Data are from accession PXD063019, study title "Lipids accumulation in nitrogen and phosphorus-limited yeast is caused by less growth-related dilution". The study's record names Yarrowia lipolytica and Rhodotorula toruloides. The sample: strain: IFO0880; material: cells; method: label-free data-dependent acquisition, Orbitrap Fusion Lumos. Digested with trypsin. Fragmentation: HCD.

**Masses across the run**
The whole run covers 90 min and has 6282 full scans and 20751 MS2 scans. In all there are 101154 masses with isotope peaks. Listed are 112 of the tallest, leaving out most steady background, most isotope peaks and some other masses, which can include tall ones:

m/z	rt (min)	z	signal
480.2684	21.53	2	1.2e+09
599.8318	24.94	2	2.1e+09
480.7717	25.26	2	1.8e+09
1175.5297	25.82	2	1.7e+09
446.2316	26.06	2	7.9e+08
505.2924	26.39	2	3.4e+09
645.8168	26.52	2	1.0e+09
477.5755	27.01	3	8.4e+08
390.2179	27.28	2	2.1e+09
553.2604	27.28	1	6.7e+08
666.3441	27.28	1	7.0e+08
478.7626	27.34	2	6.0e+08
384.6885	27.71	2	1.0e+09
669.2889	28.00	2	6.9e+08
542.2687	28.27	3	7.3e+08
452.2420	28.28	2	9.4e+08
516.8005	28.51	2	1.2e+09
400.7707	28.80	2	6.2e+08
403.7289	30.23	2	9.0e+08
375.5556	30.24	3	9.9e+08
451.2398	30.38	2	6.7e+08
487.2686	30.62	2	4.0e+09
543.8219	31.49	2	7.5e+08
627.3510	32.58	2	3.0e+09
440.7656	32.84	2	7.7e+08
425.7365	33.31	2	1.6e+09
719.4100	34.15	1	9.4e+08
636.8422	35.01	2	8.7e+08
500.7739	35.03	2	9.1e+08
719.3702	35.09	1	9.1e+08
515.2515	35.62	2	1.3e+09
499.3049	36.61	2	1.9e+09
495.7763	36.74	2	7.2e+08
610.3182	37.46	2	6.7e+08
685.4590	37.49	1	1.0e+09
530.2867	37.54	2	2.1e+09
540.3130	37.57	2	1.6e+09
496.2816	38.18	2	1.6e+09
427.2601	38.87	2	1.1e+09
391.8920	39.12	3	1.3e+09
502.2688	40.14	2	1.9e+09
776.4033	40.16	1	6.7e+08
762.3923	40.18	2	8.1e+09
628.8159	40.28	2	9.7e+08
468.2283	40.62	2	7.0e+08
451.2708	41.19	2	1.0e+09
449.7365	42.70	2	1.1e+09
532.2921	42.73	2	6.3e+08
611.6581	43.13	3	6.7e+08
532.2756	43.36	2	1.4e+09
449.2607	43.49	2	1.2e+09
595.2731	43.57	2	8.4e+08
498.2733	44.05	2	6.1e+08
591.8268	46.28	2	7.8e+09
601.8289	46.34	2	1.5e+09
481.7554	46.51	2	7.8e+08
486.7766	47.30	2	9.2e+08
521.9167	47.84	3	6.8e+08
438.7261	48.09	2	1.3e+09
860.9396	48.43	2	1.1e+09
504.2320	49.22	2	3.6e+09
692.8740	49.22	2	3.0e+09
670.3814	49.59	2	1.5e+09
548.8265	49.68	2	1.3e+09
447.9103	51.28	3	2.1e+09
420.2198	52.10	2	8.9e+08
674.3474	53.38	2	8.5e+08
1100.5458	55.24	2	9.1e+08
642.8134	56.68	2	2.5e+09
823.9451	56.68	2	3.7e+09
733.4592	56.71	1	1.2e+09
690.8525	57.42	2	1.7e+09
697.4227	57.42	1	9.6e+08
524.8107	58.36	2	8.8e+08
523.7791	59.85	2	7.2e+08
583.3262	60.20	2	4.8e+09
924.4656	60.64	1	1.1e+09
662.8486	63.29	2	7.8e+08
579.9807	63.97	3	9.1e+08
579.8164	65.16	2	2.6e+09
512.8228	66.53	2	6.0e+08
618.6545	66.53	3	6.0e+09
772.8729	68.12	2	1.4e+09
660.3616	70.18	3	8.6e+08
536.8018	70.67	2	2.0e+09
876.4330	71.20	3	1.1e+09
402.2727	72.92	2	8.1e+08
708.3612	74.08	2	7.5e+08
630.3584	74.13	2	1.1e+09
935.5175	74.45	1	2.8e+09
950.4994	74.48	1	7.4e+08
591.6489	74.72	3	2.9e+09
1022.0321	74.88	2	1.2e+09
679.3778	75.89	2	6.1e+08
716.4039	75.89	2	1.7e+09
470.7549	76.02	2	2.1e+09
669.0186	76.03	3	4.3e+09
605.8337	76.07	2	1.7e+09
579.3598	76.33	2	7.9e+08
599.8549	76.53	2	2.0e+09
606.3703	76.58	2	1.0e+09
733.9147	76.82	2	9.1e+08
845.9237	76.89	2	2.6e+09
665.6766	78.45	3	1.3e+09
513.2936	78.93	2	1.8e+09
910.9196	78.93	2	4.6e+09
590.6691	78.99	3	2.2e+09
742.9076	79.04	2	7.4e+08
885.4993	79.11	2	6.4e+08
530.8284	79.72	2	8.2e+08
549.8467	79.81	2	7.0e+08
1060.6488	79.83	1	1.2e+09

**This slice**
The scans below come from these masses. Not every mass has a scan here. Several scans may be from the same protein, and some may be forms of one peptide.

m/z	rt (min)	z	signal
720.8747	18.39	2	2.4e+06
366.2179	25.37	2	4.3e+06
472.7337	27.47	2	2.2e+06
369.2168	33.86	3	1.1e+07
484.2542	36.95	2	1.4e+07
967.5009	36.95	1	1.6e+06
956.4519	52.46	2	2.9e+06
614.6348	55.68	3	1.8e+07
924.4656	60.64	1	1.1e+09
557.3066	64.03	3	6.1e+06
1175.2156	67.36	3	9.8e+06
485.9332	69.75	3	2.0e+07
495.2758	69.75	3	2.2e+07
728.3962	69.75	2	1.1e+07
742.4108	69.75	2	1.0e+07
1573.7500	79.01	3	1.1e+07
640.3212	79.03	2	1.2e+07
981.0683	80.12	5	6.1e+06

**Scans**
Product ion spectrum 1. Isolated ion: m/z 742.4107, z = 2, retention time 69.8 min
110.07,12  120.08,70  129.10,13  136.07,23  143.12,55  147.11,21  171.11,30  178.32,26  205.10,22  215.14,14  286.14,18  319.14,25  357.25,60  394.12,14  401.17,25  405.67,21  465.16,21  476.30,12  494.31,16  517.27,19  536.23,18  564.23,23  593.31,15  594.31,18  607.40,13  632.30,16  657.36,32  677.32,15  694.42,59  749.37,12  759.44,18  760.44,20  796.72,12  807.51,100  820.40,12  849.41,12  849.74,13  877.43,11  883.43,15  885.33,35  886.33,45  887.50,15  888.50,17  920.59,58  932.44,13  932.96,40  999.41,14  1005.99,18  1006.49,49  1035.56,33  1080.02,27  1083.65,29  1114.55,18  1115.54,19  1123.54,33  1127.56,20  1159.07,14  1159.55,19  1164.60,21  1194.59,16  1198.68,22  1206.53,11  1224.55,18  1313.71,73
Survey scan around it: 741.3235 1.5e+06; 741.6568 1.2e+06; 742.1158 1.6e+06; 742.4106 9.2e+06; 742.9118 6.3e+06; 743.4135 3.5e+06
Suggested sequence: AVDDYILSLHPIK
Confidence: 99%
Other contenders: -
Interpreted peaks: 110.07 [immonium H], 129.10 [y1-H2O], 136.07 [immonium Y], 143.12 [a2], 147.11 [y1], 171.11 [b2], 286.14 [b3], 357.25 [y3], 394.12 [DDY internal], 401.17 [b4], 476.30 [y4-H2O], 494.31 [y4], 536.23 [a5], 564.23 [b5], 607.40 [y5], 657.36 [y11^2], 677.32 [b6], 694.42 [y6], 807.51 [y7], 877.43 [b8], 920.59 [y8], 1083.65 [y9], 1127.56 [b10], 1198.68 [y10], 1313.71 [y11]

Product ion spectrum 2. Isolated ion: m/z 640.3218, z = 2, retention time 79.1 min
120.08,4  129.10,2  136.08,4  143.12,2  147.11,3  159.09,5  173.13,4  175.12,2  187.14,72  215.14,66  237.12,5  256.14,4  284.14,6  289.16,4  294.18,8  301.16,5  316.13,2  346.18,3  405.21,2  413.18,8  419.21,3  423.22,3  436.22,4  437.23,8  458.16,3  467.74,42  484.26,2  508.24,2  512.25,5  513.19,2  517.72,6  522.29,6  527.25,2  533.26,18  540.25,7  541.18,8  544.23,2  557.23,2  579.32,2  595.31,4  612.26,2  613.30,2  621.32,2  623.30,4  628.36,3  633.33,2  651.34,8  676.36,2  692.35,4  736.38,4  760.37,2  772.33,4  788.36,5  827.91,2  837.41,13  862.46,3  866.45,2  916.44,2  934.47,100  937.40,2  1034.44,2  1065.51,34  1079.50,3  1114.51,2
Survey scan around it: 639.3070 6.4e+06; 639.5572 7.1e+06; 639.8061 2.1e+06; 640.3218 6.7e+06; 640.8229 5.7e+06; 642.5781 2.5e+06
Suggested sequence: TLMPWEVEFK
Confidence: 99%
Other contenders: -
Interpreted peaks: 120.08 [immonium F], 129.10 [y1-H2O], 147.11 [y1], 159.09 [immonium W], 187.14 [a2], 215.14 [b2], 256.14 [PW-CO internal], 284.14 [PW internal], 294.18 [y2], 316.13 [WE internal], 346.18 [b3], 405.21 [y3-H2O], 413.18 [PWE internal], 419.21 [y6^2], 423.22 [y3], 467.74 [y7^2], 512.25 [PWEV internal], 522.29 [y4], 533.26 [y8^2], 633.33 [y5-H2O], 651.34 [y5], 788.36 [PWEVEF internal], 837.41 [y6], 934.47 [y7], 1065.51 [y8]

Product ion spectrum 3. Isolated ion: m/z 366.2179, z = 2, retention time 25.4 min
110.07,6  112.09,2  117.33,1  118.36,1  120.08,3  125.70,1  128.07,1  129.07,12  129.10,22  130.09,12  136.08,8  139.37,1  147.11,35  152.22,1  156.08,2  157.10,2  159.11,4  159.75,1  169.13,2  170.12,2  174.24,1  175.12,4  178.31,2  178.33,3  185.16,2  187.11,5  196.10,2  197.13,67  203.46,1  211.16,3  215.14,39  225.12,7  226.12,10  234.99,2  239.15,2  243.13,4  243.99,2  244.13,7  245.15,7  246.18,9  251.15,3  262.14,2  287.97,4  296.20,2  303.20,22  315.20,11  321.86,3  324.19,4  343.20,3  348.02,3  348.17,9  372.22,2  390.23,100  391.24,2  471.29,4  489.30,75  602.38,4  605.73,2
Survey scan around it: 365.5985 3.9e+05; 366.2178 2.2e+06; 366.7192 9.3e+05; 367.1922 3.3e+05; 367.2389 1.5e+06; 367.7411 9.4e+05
Suggested sequence: EIVSGVK
Confidence: 98%
Other contenders: -
Interpreted peaks: 129.10 [y1-H2O], 130.09 [y1-NH3], 147.11 [y1], 157.10 [GV internal], 187.11 [y4-NH3^2], 215.14 [a2], 225.12 [b2-H2O], 226.12 [VSG-H2O internal], 243.13 [b2], 244.13 [VSG internal], 245.15 [y5^2], 246.18 [y2], 303.20 [y3], 324.19 [b3-H2O], 343.20 [VSGV internal], 372.22 [y4-H2O], 390.23 [y4], 471.29 [y5-H2O], 489.30 [y5], 602.38 [y6]

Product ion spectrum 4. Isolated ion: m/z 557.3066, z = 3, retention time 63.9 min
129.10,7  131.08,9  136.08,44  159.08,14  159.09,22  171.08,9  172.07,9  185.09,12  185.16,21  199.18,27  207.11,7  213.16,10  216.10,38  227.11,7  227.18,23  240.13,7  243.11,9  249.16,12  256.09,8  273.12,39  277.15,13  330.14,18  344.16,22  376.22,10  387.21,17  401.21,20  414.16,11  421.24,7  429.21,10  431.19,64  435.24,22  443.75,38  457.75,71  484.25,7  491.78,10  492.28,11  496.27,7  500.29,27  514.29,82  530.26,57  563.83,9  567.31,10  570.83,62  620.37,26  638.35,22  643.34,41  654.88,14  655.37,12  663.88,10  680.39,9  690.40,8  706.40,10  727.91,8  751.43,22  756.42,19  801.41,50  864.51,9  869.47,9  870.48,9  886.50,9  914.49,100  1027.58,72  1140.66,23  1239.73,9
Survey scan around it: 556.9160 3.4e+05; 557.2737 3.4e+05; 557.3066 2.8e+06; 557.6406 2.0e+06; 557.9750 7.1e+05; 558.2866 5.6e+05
Suggested sequence: unknown

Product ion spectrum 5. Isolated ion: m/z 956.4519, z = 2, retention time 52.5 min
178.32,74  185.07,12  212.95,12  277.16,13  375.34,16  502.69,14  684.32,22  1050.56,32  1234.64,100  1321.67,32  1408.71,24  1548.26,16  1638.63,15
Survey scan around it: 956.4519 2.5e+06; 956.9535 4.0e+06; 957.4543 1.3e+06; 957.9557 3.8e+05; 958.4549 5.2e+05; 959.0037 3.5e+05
Suggested sequence: IDSGMSSPSPGVIYTDTGK
Confidence: 90%
Other contenders: -
Interpreted peaks: 277.16 [IY internal], 684.32 [y6], 1050.56 [y10], 1234.64 [y12], 1321.67 [y13], 1408.71 [y14]

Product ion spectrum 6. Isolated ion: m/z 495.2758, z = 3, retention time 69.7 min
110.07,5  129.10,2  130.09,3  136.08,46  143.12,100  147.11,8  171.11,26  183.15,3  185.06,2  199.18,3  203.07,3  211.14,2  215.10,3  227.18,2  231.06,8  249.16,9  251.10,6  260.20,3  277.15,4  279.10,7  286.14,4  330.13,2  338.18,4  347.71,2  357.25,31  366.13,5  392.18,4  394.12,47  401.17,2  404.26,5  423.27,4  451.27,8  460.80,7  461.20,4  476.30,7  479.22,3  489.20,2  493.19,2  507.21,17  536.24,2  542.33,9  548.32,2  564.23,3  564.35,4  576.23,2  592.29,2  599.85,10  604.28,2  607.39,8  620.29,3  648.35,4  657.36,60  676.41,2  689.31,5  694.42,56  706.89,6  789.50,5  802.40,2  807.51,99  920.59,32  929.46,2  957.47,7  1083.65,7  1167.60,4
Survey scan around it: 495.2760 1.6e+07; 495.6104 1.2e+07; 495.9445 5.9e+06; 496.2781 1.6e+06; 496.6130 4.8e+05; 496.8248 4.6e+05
The same neutral mass as scan 1, at another charge and at about the same time. Shared peaks include scan 1's y1, y3, y5, y6, y7, y8, y9 and y11^2.
Suggested sequence: AVDDYILSLHPIK
Confidence: 99%
Other contenders: -
Interpreted peaks: 110.07 [immonium H], 129.10 [y1-H2O], 130.09 [y1-NH3], 136.08 [immonium Y], 143.12 [a2], 147.11 [y1], 171.11 [b2], 183.15 [PI-CO internal], 199.18 [IL-CO internal], 203.07 [DD-CO internal], 211.14 [PI internal], 215.10 [VD internal], 227.18 [IL internal], 231.06 [DD internal], 249.16 [YI-CO internal], 251.10 [DY-CO internal], 260.20 [y2], 277.15 [YI internal], 279.10 [DY internal], 286.14 [b3], 330.13 [VDD internal], 338.18 [SLH internal], 347.71 [y6^2], 357.25 [y3], 392.18 [DYI internal], 394.12 [DDY internal], 401.17 [b4], 404.26 [y7^2], 451.27 [LSLH internal], 460.80 [y8^2], 476.30 [y4-H2O], 493.19 [VDDY internal], 507.21 [DDYI internal], 536.24 [a5], 542.33 [y9^2], 564.23 [b5], 599.85 [y10^2], 607.39 [y5], 648.35 [y11-H2O^2], 657.36 [y11^2], 676.41 [y6-H2O], 694.42 [y6], 706.89 [y12^2], 789.50 [y7-H2O], 807.51 [y7], 920.59 [y8], 1083.65 [y9]

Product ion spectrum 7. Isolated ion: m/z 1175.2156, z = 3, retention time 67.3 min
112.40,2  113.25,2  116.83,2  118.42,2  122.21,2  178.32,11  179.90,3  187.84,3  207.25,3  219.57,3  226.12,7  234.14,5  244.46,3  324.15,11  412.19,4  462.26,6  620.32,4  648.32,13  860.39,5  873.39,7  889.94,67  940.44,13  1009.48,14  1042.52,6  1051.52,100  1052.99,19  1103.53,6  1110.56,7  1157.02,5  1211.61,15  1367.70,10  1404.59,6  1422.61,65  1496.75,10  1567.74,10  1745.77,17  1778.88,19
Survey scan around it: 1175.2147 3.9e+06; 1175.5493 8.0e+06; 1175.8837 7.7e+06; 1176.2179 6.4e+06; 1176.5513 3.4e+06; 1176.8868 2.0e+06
Suggested sequence: ALYHYPDGTTSTDPPEPGQEGVTTTFEAVDISK
Confidence: 90%
Other contenders: -
Interpreted peaks: 234.14 [y2], 324.15 [PPE internal], 462.26 [y4], 620.32 [a5], 648.32 [b5], 860.39 [b7], 873.39 [b16^2], 889.94 [y17^2], 1042.52 [y20-H2O^2], 1051.52 [y20^2], 1110.56 [y10], 1157.02 [b22^2], 1211.61 [y11], 1367.70 [y13], 1404.59 [b13-H2O], 1422.61 [b13], 1496.75 [y14], 1745.77 [b16], 1778.88 [y17]

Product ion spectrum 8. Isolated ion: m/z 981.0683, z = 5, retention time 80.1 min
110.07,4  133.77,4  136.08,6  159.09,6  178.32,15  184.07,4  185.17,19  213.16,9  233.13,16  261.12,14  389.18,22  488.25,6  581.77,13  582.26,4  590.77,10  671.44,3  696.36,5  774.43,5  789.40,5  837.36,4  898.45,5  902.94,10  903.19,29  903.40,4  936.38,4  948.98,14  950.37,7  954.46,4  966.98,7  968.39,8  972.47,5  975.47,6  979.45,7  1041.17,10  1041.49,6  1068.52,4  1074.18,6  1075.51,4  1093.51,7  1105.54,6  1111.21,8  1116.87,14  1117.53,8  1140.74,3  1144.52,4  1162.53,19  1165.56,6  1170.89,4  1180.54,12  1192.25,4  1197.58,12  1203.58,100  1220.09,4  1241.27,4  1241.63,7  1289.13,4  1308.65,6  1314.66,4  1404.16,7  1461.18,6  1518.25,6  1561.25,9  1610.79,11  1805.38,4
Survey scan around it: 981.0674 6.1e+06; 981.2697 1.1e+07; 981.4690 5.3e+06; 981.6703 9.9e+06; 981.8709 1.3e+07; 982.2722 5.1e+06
Suggested sequence: no reliable match

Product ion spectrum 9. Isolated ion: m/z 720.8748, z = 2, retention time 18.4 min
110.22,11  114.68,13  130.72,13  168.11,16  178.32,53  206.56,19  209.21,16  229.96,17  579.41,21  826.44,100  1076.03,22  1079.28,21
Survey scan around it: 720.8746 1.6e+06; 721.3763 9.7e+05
Suggested sequence: no reliable match

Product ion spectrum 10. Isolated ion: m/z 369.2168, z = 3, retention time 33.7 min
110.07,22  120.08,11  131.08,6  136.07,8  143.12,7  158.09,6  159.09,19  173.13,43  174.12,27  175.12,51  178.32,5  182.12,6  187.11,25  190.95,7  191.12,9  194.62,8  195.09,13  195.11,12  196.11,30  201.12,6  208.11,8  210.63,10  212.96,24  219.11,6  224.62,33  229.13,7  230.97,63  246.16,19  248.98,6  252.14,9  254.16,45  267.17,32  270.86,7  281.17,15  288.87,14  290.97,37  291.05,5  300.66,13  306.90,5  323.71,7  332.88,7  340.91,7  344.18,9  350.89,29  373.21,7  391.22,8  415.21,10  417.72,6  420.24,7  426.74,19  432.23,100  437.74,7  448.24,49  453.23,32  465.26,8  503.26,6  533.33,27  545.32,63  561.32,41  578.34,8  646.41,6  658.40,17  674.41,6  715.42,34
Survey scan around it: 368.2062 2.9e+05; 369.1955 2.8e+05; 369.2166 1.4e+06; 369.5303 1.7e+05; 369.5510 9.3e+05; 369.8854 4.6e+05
Suggested sequence: RPHGLIWAR
Confidence: 99%
Other contenders: -
Interpreted peaks: 110.07 [immonium H], 158.09 [y1-NH3], 159.09 [immonium W], 175.12 [y1], 187.11 [b3-H2O^2], 195.09 [HG internal], 196.11 [b3^2], 208.11 [y3-NH3^2], 224.62 [b4^2], 229.13 [y2-NH3], 246.16 [y2], 254.16 [b2], 281.17 [b5^2], 373.21 [b3-H2O], 391.22 [b3], 415.21 [y3-NH3], 420.24 [a4], 426.74 [y7^2], 432.23 [y3], 448.24 [b4], 533.33 [a5], 545.32 [y4], 561.32 [b5], 646.41 [a6], 658.40 [y5], 674.41 [b6], 715.42 [y6]

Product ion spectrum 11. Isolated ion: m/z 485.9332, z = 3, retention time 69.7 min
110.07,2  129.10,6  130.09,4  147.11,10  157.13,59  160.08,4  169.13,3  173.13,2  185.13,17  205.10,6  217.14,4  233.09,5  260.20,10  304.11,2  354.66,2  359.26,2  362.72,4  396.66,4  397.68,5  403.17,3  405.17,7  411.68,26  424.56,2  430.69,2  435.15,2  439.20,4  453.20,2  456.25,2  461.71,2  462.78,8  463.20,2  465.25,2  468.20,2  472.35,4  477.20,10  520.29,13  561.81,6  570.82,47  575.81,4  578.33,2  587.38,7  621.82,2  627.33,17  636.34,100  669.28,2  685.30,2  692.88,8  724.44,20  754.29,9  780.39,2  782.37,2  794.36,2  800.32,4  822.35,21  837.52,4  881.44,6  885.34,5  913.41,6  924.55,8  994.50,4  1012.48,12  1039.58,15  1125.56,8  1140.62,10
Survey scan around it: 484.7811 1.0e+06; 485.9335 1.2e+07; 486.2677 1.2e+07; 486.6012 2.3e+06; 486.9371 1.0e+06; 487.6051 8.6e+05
Suggested sequence: ALMTDSLHDLVLK
Confidence: 99%
Other contenders: -
Interpreted peaks: 110.07 [immonium H], 129.10 [y1-H2O], 130.09 [y1-NH3], 147.11 [y1], 157.13 [a2], 185.13 [b2], 205.10 [MT-CO internal], 233.09 [MT internal], 260.20 [y2], 304.11 [TDS internal], 359.26 [y3], 362.72 [y6^2], 424.56 [y11^3], 435.15 [MTDS internal], 462.78 [y8^2], 465.25 [HDLV internal], 472.35 [y4], 520.29 [y9^2], 561.81 [y10-H2O^2], 570.82 [y10^2], 587.38 [y5], 627.33 [y11-H2O^2], 636.34 [y11^2], 692.88 [y12^2], 724.44 [y6], 837.52 [y7], 924.55 [y8], 1039.58 [y9], 1140.62 [y10]

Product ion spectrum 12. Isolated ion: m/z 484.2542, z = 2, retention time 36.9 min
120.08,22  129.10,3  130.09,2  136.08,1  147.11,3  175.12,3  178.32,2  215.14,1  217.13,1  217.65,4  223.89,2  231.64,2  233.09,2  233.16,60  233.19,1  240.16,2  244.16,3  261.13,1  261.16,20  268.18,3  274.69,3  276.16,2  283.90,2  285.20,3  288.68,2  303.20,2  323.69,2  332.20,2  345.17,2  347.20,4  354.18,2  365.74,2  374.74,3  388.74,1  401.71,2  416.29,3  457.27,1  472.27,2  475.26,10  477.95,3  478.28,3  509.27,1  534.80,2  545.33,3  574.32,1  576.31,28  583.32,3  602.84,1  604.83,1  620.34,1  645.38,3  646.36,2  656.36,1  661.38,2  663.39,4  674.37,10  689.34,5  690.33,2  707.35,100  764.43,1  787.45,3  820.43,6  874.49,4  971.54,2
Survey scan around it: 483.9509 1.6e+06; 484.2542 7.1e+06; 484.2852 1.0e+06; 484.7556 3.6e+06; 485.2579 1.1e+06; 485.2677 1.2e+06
Suggested sequence: FIMTQATR
Confidence: 99%
Other contenders: -
Interpreted peaks: 120.08 [immonium F], 175.12 [y1], 233.09 [MT internal], 233.16 [a2], 261.16 [b2], 276.16 [y2], 345.17 [y6-H2O^2], 347.20 [y3], 354.18 [y6^2], 401.71 [y7-H2O^2], 475.26 [y4], 576.31 [y5], 689.34 [y6-H2O], 690.33 [y6-NH3], 707.35 [y6], 820.43 [y7]

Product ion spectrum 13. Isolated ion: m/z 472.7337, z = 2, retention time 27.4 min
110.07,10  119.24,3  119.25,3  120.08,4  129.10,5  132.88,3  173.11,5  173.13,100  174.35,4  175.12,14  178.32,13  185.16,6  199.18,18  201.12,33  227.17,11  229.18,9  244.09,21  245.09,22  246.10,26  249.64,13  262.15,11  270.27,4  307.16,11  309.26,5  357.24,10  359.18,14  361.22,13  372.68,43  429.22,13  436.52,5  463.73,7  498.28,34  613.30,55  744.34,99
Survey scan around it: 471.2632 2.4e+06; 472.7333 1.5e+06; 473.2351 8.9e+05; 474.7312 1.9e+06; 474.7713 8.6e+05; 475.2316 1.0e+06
Suggested sequence: not identified

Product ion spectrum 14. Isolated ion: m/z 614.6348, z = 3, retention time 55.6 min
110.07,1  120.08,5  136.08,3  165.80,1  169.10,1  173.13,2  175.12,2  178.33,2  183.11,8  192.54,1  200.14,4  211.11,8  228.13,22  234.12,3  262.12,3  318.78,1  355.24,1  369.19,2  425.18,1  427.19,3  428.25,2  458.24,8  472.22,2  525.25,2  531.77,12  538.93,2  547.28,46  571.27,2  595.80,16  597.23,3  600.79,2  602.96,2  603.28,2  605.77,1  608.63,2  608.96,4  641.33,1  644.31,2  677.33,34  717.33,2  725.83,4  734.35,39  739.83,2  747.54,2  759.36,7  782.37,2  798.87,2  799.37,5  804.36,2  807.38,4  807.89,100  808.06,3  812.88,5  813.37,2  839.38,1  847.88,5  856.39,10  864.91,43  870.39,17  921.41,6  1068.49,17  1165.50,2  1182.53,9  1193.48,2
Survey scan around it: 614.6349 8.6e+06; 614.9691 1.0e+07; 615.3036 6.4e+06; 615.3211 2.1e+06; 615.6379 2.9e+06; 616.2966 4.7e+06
Suggested sequence: LNFNYQFRPDPSSTR
Confidence: 99%
Other contenders: -
Interpreted peaks: 120.08 [immonium F], 136.08 [immonium Y], 175.12 [y1], 200.14 [a2], 211.11 [b2-NH3], 228.13 [b2], 234.12 [NF-CO internal], 262.12 [NF internal], 369.19 [RPD internal], 425.18 [FNY internal], 458.24 [y8^2], 472.22 [b4-NH3], 531.77 [y9^2], 538.93 [y13^3], 547.28 [y5], 595.80 [y10^2], 608.63 [parent-H2O^3], 608.96 [parent-NH3^3], 677.33 [y11^2], 725.83 [y12-NH3^2], 734.35 [y12^2], 759.36 [y7], 799.37 [y13-NH3^2], 807.89 [y13^2], 856.39 [y14-NH3^2], 864.91 [y14^2]

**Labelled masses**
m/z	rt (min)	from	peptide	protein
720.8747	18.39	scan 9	no label	-
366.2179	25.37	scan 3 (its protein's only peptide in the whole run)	EIVSGVK	RHTO0S20e01662g1_1 (A0A061BFN0) (rests on one peptide)
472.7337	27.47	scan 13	no label	-
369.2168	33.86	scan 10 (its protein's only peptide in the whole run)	RPHGLIWAR	Ribosome production factor 2 homolog (A0A0K3CGS0) (rests on one peptide)
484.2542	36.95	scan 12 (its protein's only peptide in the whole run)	FIMTQATR	BY PROTMAP: gi|472584435|gb|EMS22029.1| williams-Beuren syndrome critical region protein 22 [Rhodosporidium toruloides NP11] gi|647395226|emb|CDR36484.1| RHTO0S02e02806g1_1 [Rhodosporidium toruloides] (A0A0K3CRV5) (rests on one peptide)
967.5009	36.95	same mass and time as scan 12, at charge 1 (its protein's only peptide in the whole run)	FIMTQATR	BY PROTMAP: gi|472584435|gb|EMS22029.1| williams-Beuren syndrome critical region protein 22 [Rhodosporidium toruloides NP11] gi|647395226|emb|CDR36484.1| RHTO0S02e02806g1_1 [Rhodosporidium toruloides] (A0A0K3CRV5) (rests on one peptide)
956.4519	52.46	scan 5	IDSGMSSPSPGVIYTDTGK	DnaJ homologue subfamily C member 28 conserved domain-containing protein (A0A2T0A5R2)
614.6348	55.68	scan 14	LNFNYQFRPDPSSTR	BY PROTMAP: gi|472586515|gb|EMS24034.1| spindle pole body component Alp6 [Rhodosporidium toruloides NP11] gi|647397918|emb|CDR41343.1| RHTO0S06e00936g1_1 [Rhodosporidium toruloides] (A0A0K3C825)
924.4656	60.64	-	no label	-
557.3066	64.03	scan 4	no label	-
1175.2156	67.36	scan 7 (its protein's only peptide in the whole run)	ALYHYPDGTTSTDPPEPGQEGVTTTFEAVDISK	Transcription factor (A0A2S9ZXW6) (rests on one peptide)
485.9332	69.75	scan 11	ALMTDSLHDLVLK	Integrase zinc-binding domain-containing protein (A0A0K3CFM6)
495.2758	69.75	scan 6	AVDDYILSLHPIK	Integrase zinc-binding domain-containing protein (A0A0K3CFM6)
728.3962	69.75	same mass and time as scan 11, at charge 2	ALMTDSLHDLVLK	Integrase zinc-binding domain-containing protein (A0A0K3CFM6)
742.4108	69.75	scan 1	AVDDYILSLHPIK	Integrase zinc-binding domain-containing protein (A0A0K3CFM6)
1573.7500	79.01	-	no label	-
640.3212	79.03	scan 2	TLMPWEVEFK	DnaJ homologue subfamily C member 28 conserved domain-containing protein (A0A2T0A5R2)
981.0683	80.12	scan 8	no label	-

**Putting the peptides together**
- Scans 1, 6 and 11: 2 peptides of Integrase zinc-binding domain-containing protein (FGENESH: predicted gene_3.318, A0A0K3CFM6). These scans cover residues 291-303 and 307-319 of its 643 residues.
- Scans 2 and 5: 2 peptides of DnaJ homologue subfamily C member 28 conserved domain-containing protein (AAT19DRAFT_16063, A0A2T0A5R2). These scans cover residues 139-148 and 426-444 of its 494 residues.